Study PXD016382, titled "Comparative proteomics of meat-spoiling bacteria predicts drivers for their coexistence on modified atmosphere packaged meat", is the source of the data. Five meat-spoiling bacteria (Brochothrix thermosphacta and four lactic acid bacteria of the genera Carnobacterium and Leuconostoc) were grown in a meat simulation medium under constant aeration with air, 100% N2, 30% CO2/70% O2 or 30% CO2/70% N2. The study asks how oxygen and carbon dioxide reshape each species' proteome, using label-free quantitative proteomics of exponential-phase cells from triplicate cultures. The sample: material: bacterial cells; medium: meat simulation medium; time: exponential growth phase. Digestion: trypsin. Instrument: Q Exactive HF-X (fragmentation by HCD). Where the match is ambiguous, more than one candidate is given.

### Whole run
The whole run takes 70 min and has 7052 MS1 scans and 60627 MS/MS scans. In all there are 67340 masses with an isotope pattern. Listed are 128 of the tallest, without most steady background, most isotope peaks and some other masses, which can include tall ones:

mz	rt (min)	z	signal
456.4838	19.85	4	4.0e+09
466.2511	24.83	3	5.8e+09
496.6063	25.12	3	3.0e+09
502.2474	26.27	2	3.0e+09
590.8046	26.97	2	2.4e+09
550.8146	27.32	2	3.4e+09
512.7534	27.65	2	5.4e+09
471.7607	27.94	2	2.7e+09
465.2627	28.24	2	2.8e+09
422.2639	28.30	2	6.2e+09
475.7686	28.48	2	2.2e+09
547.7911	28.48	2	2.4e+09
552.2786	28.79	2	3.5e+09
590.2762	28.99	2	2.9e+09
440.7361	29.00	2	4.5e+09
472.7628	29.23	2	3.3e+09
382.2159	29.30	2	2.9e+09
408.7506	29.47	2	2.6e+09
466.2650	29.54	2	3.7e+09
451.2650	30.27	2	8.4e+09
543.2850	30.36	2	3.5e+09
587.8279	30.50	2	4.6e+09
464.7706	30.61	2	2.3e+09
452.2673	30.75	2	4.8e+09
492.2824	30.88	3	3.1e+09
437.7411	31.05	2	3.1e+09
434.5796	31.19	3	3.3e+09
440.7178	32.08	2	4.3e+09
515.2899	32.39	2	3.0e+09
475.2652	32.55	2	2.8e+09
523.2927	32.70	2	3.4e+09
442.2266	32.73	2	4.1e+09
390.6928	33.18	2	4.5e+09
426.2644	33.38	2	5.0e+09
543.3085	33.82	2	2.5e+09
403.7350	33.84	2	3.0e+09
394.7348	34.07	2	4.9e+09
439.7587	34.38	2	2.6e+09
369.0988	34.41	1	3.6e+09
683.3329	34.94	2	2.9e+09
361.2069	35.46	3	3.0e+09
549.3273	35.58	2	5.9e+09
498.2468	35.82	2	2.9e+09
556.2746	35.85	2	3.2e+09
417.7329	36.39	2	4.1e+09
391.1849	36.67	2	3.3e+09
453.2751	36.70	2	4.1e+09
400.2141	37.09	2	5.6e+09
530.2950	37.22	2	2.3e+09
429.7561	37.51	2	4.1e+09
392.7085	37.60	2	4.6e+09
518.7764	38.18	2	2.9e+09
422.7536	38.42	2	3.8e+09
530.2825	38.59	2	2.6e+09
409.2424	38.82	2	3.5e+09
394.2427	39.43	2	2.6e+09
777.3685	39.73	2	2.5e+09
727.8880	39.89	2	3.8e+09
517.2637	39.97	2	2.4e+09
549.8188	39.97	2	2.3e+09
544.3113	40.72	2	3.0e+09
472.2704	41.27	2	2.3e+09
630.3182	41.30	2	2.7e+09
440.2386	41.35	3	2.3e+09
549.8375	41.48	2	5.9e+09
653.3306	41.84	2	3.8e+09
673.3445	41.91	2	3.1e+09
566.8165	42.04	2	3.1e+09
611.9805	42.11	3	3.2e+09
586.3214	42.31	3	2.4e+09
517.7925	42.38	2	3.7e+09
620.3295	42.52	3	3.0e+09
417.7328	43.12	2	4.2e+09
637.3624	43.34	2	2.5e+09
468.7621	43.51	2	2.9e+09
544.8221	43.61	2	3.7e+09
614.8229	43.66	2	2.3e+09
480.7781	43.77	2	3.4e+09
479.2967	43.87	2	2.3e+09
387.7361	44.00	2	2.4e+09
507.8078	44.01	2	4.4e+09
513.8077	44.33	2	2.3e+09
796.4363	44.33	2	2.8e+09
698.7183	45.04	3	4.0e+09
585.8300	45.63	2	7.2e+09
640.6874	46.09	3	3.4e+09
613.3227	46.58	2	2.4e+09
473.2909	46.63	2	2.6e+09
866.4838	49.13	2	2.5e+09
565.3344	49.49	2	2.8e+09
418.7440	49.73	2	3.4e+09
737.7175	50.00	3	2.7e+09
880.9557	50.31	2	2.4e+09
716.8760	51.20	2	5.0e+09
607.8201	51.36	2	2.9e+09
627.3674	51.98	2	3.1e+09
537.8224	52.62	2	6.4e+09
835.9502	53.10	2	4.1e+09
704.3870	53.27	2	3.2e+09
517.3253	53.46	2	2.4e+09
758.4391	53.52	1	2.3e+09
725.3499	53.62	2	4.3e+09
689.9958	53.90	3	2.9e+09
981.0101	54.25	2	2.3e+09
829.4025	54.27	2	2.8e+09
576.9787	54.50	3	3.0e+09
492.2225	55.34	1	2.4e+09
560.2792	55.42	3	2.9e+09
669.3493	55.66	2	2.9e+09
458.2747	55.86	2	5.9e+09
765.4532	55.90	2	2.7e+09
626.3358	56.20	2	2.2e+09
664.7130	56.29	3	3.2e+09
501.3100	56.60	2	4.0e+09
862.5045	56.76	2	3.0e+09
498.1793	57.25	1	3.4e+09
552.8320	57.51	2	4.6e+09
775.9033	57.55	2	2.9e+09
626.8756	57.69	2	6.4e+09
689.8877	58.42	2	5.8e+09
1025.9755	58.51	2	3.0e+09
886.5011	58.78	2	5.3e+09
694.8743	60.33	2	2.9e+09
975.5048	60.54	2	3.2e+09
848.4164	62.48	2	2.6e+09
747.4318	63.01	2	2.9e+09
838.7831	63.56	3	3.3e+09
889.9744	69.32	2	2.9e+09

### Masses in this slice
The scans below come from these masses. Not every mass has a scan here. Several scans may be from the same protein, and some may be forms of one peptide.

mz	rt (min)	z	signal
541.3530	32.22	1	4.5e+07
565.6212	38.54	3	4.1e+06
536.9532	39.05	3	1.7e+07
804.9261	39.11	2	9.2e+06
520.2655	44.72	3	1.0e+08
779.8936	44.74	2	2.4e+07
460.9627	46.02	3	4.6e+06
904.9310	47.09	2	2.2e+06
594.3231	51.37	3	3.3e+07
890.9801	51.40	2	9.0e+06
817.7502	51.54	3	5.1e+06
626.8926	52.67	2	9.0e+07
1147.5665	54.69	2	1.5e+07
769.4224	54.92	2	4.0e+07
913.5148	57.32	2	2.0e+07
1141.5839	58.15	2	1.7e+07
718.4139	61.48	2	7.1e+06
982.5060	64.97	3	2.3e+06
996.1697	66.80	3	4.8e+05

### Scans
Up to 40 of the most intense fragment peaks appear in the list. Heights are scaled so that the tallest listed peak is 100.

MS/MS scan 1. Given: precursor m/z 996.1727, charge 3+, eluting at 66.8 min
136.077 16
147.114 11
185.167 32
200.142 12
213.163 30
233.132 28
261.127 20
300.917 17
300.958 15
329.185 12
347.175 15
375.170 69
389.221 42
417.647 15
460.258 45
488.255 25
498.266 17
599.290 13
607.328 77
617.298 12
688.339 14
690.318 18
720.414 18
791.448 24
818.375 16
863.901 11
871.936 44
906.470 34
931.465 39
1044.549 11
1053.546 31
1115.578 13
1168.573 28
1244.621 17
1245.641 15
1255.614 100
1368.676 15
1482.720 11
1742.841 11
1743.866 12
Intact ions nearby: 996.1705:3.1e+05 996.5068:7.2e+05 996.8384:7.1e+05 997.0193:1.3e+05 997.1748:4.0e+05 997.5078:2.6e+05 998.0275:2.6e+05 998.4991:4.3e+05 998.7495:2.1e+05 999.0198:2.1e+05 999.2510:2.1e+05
Putative IDs:
1) LVADMSSNILAEPYNISDFDAIFAGGQK - 0.99
Source protein: Phosphoserine aminotransferase (serC, A0AB35FZ72)
Assignments: {"y12": 1255.61, "y6": 607.33, "int PYN": 375.17, "y5": 460.26, "y16++": 871.94, "y4": 389.22, "b9": 931.47, "y9": 906.47, "a2": 185.17, "y10": 1053.55, "b2": 213.16, "y11": 1168.57, "int PY-CO": 233.13, "int PYNI": 488.26, "y8": 791.45, "int PY": 261.13, "int PYNISD": 690.32, "y7": 720.41, "b12": 1244.62, "b8": 818.38, "Imm-Y": 136.08, "y13": 1368.68, "b6-H2O": 599.29, "b11": 1115.58, "b6": 617.30, "b10": 1044.55, "y14": 1482.72, "y16": 1742.84, "y1": 147.11}

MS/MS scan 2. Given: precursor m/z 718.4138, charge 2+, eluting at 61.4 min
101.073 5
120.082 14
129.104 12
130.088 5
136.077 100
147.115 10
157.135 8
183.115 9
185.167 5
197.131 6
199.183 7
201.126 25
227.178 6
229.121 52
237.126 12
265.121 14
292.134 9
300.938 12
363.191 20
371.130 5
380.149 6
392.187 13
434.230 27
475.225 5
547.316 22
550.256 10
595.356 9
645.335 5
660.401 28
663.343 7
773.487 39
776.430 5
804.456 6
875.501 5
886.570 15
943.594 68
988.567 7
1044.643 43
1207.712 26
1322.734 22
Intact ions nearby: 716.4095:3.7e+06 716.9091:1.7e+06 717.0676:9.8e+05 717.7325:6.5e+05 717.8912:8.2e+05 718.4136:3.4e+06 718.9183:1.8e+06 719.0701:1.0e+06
Putative IDs:
1) IDYTGLLLLASEK - 0.99
Source protein: Uncharacterized protein (KII88_07380, A0AB35G0N7)
Assignments: {"Imm-Y": 136.08, "y9": 943.59, "b2": 229.12, "y10": 1044.64, "y7": 773.49, "y6": 660.40, "y4": 434.23, "y11": 1207.71, "a2": 201.13, "y5": 547.32, "y12": 1322.73, "y3": 363.19, "y8": 886.57, "int YT": 265.12, "b3": 392.19, "int YT-CO": 237.13, "y1-H2O": 129.10, "y1": 147.12, "b5": 550.26, "y11-H2O++": 595.36, "int LL-CO": 199.18, "b6": 663.34, "int LL": 227.18, "int DYT": 380.15, "y1-NH3": 130.09, "b7": 776.43, "b6-H2O": 645.34, "b4-H2O": 475.23}

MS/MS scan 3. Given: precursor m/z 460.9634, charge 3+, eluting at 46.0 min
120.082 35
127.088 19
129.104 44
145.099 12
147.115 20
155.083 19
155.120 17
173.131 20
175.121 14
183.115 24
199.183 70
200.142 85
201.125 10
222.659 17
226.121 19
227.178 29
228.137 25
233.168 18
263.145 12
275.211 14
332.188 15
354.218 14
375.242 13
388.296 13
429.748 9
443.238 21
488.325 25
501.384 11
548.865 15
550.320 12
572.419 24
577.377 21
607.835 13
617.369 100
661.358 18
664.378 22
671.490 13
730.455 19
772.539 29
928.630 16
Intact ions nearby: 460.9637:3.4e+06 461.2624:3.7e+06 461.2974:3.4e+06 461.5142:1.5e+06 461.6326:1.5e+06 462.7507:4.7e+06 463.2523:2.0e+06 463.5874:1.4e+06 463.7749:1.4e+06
Putative IDs:
1) NLGPAGVTVAIIKK - 0.99
Source protein: Phosphoserine aminotransferase (serC, A0AB35FZ72)
Assignments: {"a2": 200.14, "y1-H2O": 129.10, "y7": 772.54, "b2": 228.14, "y5": 572.42, "y12++": 577.38, "y1": 147.12, "int GPA": 226.12, "y9": 928.63, "y11++": 548.87, "y2": 275.21, "y6": 671.49, "y3": 388.30, "y4": 501.38}

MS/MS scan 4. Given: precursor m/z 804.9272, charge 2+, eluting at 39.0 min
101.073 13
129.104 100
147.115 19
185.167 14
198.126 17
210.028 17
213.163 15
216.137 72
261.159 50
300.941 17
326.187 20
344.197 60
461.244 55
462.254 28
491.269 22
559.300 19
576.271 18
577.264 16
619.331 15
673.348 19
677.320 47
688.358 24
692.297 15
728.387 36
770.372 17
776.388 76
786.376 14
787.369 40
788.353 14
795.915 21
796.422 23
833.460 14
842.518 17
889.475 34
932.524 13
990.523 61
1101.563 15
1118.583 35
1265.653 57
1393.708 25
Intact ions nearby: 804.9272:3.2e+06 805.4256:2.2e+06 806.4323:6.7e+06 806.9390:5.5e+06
Putative IDs:
1) SKQFQTIVTDAENK - 0.99
Source protein: Phosphoserine aminotransferase (serC, A0AB35FZ72)
Assignments: {"y1-H2O": 129.10, "y7": 776.39, "b2": 216.14, "y9": 990.52, "b3": 344.20, "y11": 1265.65, "y4": 461.24, "y2": 261.16, "y6": 677.32, "y10": 1118.58, "y8": 889.48, "y12": 1393.71, "y12-H2O++": 688.36, "precursor-H2O++ 13C": 796.42, "b4": 491.27, "precursor-H2O++": 795.92, "b3-H2O": 326.19, "y1": 147.12, "y5": 576.27, "b2-H2O": 198.13, "y10-NH3": 1101.56, "int IV": 213.16, "b5": 619.33, "int IV-CO": 185.17, "b7": 833.46, "Imm-Q": 101.07, "b8": 932.52}

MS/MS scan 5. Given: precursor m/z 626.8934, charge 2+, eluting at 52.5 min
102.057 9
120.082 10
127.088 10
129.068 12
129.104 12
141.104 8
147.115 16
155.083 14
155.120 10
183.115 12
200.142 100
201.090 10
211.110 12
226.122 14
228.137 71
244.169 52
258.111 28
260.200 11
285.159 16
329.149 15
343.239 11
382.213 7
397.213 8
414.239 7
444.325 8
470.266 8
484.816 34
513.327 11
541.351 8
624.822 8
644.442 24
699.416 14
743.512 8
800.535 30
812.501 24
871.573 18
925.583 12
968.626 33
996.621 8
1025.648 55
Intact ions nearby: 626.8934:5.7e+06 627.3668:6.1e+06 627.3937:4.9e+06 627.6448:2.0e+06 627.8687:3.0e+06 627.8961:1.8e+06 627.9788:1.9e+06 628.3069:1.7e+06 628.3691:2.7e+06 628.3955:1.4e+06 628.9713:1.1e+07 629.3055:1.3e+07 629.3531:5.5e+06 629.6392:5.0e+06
Against scan 3, this peptide measures about 128.10 Da lighter. Recurring here: scan 3's b2 and y1. Shifted by that mass, divided by the ion's charge: that scan's y3 to 260.20 (y2 here), y5 to 444.33 (y4 here), y7 to 644.44 (y6 here), y9 to 800.54 (y8 here), y11++ to 484.82 (y10++ here).
Putative IDs:
1) NLGPAGVTVAIIK - 0.99
Source protein: Phosphoserine aminotransferase (serC, A0AB35FZ72)
Assignments: {"a2": 200.14, "b2": 228.14, "y11": 1025.65, "y10++": 484.82, "y10": 968.63, "y8": 800.54, "y6": 644.44, "y9": 871.57, "y1": 147.12, "b3": 285.16, "int GPA": 226.12, "int GP": 155.08, "b2-NH3": 211.11, "y1-H2O": 129.10, "y11++": 513.33, "y2": 260.20, "int GP-CO": 127.09, "y4": 444.33, "y7": 743.51, "b4": 382.21}
Probable second peptide in the scan: AGEALLQEVVPK (2+), giving b2 129.07, y2 244.17, b3 258.11, b4 329.15, y3 343.24, y6 699.42, y7 812.50, y8 925.58, y9 996.62

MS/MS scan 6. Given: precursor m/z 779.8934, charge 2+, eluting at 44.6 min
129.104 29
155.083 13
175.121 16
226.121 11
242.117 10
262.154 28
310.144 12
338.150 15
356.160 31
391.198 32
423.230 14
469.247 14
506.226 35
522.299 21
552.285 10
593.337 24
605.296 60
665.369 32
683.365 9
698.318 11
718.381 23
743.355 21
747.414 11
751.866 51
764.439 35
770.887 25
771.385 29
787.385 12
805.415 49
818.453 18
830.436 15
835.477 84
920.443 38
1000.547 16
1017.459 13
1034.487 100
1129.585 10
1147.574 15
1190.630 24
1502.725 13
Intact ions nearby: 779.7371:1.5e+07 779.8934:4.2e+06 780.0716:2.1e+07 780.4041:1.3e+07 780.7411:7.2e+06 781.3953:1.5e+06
Putative IDs:
1) QATEEGLFNLSGHR - 0.90
Source protein: Phosphoserine aminotransferase (serC, A0AB35FZ72)
Assignments: {"precursor-NH3++": 771.39, "precursor-H2O++": 770.89, "y1": 175.12, "y9": 1000.55, "y7": 830.44, "y10": 1129.59, "y6": 683.37}
Probable second peptide in the scan: KNPPDIVAPGSNINDSIVDESR (3+), giving y2 262.15, y3 391.20, y4 506.23, b5 552.29, y5 605.30, b6 665.37, y6 718.38, b7 764.44, y7 805.42, b8 835.48, y8 920.44, y9 1034.49, y10 1147.57, b12 1190.63, y14 1502.73

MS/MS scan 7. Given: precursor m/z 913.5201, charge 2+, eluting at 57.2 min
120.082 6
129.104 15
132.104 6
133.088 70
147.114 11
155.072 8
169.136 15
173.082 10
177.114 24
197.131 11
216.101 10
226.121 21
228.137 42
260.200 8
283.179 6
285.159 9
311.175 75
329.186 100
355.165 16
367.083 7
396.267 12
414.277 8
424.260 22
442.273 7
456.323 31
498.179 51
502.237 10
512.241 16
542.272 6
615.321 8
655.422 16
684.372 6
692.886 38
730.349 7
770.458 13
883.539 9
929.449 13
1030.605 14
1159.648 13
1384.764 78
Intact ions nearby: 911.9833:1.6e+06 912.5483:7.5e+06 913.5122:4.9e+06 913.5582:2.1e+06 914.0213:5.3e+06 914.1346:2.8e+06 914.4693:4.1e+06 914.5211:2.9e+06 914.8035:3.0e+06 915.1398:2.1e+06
Putative IDs:
1) INTLPQEFIDAQPVLK - 0.99
Source protein: CCA-adding enzyme (cca, A0AB35G0R6)
Assignments: {"b3": 329.19, "y12": 1384.76, "b3-H2O": 311.18, "b2": 228.14, "y12++": 692.89, "y4": 456.32, "b4-H2O": 424.26, "int PQ": 226.12, "int PQE": 355.17, "y6": 655.42, "y1-H2O": 129.10, "int PV-CO": 169.14, "y9": 1030.61, "y10": 1159.65, "int PV": 197.13, "y1": 147.11, "int PQEF": 502.24, "int NT": 216.10, "y8": 883.54, "y2": 260.20, "int PQEFI": 615.32, "a4": 414.28, "int PQEFID": 730.35, "b4": 442.27, "y12-NH3++": 684.37, "Imm-F": 120.08}

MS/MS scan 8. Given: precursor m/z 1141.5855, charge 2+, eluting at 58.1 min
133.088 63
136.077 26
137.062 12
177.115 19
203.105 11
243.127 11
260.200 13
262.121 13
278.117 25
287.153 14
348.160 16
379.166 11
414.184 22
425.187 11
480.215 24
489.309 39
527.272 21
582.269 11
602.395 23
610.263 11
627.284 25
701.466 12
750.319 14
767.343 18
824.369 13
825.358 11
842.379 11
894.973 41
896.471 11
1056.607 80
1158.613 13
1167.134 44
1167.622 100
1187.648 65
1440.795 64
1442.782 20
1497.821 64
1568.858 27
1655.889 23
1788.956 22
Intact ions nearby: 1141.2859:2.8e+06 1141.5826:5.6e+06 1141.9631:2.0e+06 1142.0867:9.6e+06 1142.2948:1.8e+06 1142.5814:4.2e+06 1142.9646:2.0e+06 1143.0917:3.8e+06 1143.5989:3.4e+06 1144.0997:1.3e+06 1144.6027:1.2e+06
Putative IDs:
1) TTYNFSAGPGVMPEEVITQIK - 0.99
Source protein: Phosphoserine aminotransferase (serC, A0AB35FZ72)
Assignments: {"y9": 1056.61, "y10": 1187.65, "y14": 1497.82, "y13": 1440.80, "y4": 489.31, "y15": 1568.86, "Imm-Y": 136.08, "b5": 627.28, "int YN": 278.12, "b4": 480.22, "y16": 1655.89, "y5": 602.40, "b7-H2O": 767.34, "b3-H2O": 348.16, "y2": 260.20, "b8-H2O": 824.37, "int NF": 262.12, "y6": 701.47, "int TYN": 379.17, "b8-NH3": 825.36, "b8": 842.38, "int YNF": 425.19, "b5-NH3": 610.26, "b2": 203.11}

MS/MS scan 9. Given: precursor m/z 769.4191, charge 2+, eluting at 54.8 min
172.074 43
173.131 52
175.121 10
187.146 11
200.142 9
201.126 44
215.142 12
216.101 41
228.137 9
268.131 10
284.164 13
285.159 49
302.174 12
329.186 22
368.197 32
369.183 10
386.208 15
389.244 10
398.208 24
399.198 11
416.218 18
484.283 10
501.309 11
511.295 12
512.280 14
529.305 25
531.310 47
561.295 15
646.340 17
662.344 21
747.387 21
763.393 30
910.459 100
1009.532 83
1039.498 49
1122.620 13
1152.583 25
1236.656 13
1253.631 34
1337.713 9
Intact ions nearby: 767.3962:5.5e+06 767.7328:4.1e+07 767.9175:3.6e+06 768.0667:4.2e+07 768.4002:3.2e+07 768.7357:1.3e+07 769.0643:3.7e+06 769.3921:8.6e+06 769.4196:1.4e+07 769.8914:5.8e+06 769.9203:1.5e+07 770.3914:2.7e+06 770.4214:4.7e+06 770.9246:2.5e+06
Putative IDs:
1) SLTNIVFTTGDLEK - 0.99
Source protein: Phosphoserine aminotransferase (serC, A0AB35FZ72)
Assignments: {"y8": 910.46, "y9": 1009.53, "a2": 173.13, "b2": 201.13, "int TN": 216.10, "y7": 763.39, "b5": 529.31, "b4-H2O": 398.21, "int LTN": 329.19, "y6": 662.34, "b4": 416.22, "y5": 561.30, "b5-NH3": 512.28, "y10": 1122.62, "y11": 1236.66, "b3-H2O": 284.16, "b5-H2O": 511.30, "b3": 302.17, "int LT": 215.14, "a5": 501.31, "int LT-CO": 187.15, "y3": 389.24, "int NI": 228.14, "int NI-CO": 200.14, "y12": 1337.71}

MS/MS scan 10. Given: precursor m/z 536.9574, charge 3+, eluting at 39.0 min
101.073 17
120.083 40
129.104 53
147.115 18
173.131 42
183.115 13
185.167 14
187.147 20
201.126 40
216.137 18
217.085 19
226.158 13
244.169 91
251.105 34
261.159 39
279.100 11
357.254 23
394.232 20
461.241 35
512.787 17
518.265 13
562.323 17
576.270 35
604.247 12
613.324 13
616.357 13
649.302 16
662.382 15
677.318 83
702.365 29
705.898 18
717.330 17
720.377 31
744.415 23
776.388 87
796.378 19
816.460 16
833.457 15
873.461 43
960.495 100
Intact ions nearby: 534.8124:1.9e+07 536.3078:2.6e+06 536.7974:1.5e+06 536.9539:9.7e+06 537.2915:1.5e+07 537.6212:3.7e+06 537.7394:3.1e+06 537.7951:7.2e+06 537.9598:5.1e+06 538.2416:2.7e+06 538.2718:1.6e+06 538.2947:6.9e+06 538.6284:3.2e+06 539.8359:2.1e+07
Same neutral mass as scan 4, in a different charge state and at about the same time. The peaks in common include scan 4's b2, b7, y1, y2, y4, y5, y6 and y7.
Putative IDs:
1) SKQFQTIVTDAENK - 0.90
Source protein: Phosphoserine aminotransferase (serC, A0AB35FZ72)
Assignments: {"y7": 776.39, "y6": 677.32, "y1-H2O": 129.10, "Imm-F": 120.08, "y2": 261.16, "y4": 461.24, "y5": 576.27, "b6": 720.38, "b6-H2O": 702.37, "y1": 147.12, "b2": 216.14, "Imm-Q": 101.07, "b7": 833.46}

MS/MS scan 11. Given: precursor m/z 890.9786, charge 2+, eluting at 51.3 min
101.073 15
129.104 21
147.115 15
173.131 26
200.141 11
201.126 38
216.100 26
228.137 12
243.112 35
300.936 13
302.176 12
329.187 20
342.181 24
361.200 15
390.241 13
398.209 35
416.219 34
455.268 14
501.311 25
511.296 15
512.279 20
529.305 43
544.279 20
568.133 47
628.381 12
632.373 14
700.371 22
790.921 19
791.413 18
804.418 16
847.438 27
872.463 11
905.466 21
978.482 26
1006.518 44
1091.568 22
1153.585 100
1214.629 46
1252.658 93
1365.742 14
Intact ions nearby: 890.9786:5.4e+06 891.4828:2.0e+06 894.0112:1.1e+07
Against scan 9, this peptide measures about 243.12 Da heavier. Shared peaks include that scan's b2, b3, b4 and b5. Moved by the same mass: scan 9's y3 to 632.37 (y5 here), y5 to 804.42 (y7 here), y6 to 905.47 (y8 here), y7 to 1006.52 (y9 here), y8 to 1153.59 (y10 here).
Putative IDs:
1) SLTNIVFTTGDLEKDK - 0.99
Source protein: Phosphoserine aminotransferase (serC, A0AB35FZ72)
Assignments: {"y10": 1153.59, "y11": 1252.66, "y9": 1006.52, "b5": 529.31, "b2": 201.13, "b4-H2O": 398.21, "b4": 416.22, "a2": 173.13, "int TN": 216.10, "a5": 501.31, "y1-H2O": 129.10, "y8": 905.47, "b5-NH3": 512.28, "int LTN": 329.19, "y14++": 790.92, "y7": 804.42, "y1": 147.12, "b5-H2O": 511.30, "y5": 632.37, "y12": 1365.74, "y3": 390.24, "int NI": 228.14, "b6": 628.38, "b3": 302.18, "int NI-CO": 200.14}

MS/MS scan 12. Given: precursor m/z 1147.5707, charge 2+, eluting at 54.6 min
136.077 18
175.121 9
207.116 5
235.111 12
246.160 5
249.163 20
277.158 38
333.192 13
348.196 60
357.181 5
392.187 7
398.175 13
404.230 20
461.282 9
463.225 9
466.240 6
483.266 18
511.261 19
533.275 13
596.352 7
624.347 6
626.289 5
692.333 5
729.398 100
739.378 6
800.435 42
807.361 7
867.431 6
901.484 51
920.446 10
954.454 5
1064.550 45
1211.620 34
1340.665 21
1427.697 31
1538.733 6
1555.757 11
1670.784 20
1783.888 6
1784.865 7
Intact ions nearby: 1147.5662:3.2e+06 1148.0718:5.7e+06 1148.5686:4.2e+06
Putative IDs:
1) LYAYLDQSEFYTAPVEASAR - 0.99
Source protein: Phosphoserine aminotransferase (serC, A0AB35FZ72)
Assignments: {"y7": 729.40, "b3": 348.20, "y9": 901.48, "y10": 1064.55, "y8": 800.44, "b2": 277.16, "y11": 1211.62, "y13": 1427.70, "y12": 1340.67, "y15": 1670.78, "a2": 249.16, "y4": 404.23, "b4": 511.26, "Imm-Y": 136.08, "a4": 483.27, "int YAY": 398.18, "y3": 333.19, "y5": 533.28, "int YA": 235.11, "y14": 1555.76, "y1": 175.12, "int AYLD": 463.23, "a5": 596.35, "int YLD": 392.19, "b6": 739.38, "b5": 624.35, "y14-NH3": 1538.73, "b7": 867.43, "int YA-CO": 207.12, "y2": 246.16, "int LDQ": 357.18}

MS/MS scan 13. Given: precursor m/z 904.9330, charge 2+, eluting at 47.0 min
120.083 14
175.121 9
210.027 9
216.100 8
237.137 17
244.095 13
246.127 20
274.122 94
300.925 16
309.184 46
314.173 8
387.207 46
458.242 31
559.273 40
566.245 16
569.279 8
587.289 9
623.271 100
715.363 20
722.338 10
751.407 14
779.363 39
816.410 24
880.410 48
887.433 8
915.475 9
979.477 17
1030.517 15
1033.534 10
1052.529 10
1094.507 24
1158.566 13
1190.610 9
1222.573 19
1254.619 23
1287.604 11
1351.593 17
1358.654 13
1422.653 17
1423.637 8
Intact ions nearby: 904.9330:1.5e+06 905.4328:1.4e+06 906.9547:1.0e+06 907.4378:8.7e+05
Putative IDs:
1) SWLAEQDVTGVGPM(+15.99)M(+15.99)R - 0.99
Source protein: Phosphoserine aminotransferase (serC, A0AB35FZ72)
Assignments: {"y5": 623.27, "b2": 274.12, "y8": 880.41, "b3": 387.21, "y5-CH4SO": 559.27, "y7": 779.36, "b4": 458.24, "y8-CH4SO": 816.41, "y10": 1094.51, "y7-CH4SO": 715.36, "a2": 246.13, "y11": 1222.57, "y9": 979.48, "y13": 1422.65, "y4": 566.25, "y13-CH4SO": 1358.65, "y11-CH4SO": 1158.57, "int QD": 244.10, "y12-CH4SO": 1287.60, "y6": 722.34, "b5": 587.29, "y9-CH4SO": 915.48, "y1": 175.12, "int LAE": 314.17, "int QD-CO": 216.10, "b5-H2O": 569.28}

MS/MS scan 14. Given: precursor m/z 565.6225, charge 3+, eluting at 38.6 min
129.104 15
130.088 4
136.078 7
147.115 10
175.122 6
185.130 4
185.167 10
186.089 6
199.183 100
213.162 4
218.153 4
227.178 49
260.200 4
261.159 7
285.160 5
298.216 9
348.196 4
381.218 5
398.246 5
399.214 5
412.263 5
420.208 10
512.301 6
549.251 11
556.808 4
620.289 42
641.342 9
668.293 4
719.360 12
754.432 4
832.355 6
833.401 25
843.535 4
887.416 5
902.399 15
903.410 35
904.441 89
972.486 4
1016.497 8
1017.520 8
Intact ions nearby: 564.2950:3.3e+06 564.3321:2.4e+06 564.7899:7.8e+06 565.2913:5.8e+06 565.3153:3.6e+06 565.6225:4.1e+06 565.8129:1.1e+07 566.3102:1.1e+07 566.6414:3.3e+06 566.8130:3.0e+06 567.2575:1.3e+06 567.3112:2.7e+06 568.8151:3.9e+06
Putative IDs:
1) NEQTHMSIIEISHR - 0.90
Source protein: Phosphoserine aminotransferase (serC, A0AB35FZ72)
Assignments: {"y5": 641.34, "y4": 512.30, "y1": 175.12, "y3": 399.21, "y6": 754.43}

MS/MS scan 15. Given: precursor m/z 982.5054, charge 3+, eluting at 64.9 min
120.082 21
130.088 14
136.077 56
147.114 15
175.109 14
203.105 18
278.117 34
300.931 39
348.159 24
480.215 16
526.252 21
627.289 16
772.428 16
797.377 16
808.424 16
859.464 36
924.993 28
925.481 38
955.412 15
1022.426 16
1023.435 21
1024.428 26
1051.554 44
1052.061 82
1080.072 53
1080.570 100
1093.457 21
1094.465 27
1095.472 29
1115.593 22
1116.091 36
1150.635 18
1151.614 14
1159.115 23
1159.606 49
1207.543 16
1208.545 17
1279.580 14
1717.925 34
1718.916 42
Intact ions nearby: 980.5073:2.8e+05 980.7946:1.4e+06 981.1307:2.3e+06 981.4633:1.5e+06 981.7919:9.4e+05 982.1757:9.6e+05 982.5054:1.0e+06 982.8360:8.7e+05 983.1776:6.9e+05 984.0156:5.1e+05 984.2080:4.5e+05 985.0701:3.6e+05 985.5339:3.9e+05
Putative IDs:
1) TTYNFSAGPGVMPEEVITQIKQEFEK selected as M+2 - 0.90
Source protein: Phosphoserine aminotransferase (serC, A0AB35FZ72)
Assignments: {"y19++ 13C": 1080.57, "y18++ 13C": 1052.06, "Imm-Y": 136.08, "y19++": 1080.07, "y18++": 1051.55, "y14 13C": 1718.92, "y14++": 859.46, "y20++ 13C": 1116.09, "y14": 1717.93, "y15++": 924.99, "b3-H2O": 348.16, "y21++": 1159.12, "y20++": 1115.59, "Imm-F": 120.08, "b2": 203.11, "y9": 1150.64, "b12-H2O": 1208.55, "b5": 627.29, "b4": 480.22, "y6": 808.42, "y1": 147.11, "a2": 175.11, "y1-NH3": 130.09}

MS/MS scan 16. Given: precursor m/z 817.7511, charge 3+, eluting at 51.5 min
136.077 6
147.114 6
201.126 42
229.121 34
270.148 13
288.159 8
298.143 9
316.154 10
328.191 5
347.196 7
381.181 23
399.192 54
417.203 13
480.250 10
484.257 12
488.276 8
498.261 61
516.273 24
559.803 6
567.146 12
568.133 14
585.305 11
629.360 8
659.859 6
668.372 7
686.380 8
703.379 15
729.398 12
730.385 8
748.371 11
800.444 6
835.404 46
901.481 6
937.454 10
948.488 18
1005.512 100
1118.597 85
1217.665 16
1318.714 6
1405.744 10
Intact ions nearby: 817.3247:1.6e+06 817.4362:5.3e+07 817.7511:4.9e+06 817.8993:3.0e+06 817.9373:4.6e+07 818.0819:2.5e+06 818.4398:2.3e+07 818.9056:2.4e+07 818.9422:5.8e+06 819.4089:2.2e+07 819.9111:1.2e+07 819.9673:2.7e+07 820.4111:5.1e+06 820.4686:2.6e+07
Putative IDs:
1) RLYAYLDQSEFYTAPVEASAR selected as M+1 - 0.45
Source protein: Phosphoserine aminotransferase (serC, A0AB35FZ72), if the peptide is right
Assignments: {"b8-H2O": 1005.51, "y7": 729.40, "y9": 901.48, "Imm-Y": 136.08}

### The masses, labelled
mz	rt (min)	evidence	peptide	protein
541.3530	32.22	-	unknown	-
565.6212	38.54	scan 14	NEQTHMSIIEISHR	serC
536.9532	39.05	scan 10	SKQFQTIVTDAENK	serC
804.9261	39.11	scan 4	SKQFQTIVTDAENK	serC
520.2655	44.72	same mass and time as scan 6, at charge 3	QATEEGLFNLSGHR	serC
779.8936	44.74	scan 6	QATEEGLFNLSGHR	serC
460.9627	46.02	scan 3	NLGPAGVTVAIIKK	serC
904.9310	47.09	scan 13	SWLAEQDVTGVGPM(+15.99)M(+15.99)R	serC
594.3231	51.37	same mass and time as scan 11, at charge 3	SLTNIVFTTGDLEKDK	serC
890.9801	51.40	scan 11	SLTNIVFTTGDLEKDK	serC
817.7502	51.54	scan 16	RLYAYLDQSEFYTAPVEASAR selected as M+1 (only a guess)	serC, if the peptide is right
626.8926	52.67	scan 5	NLGPAGVTVAIIK	serC
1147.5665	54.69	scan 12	LYAYLDQSEFYTAPVEASAR	serC
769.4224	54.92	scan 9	SLTNIVFTTGDLEK	serC
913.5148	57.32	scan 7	INTLPQEFIDAQPVLK	cca
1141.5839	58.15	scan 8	TTYNFSAGPGVMPEEVITQIK	serC
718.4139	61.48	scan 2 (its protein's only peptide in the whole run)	IDYTGLLLLASEK	Uncharacterized protein (A0AB35G0N7) (rests on one peptide)
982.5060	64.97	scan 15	TTYNFSAGPGVMPEEVITQIKQEFEK selected as M+2	serC
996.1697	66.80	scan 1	LVADMSSNILAEPYNISDFDAIFAGGQK	serC

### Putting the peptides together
- Scans 1, 3, 4, 5, 6, 8, 9, 10, 11, 12, 13, 14 and 15: 12 peptides of Phosphoserine aminotransferase (serC, A0AB35FZ72). These scans cover residues 2-55, 170-227, 276-311 and 316-329 of its 361 residues. Scan 16 may belong here too.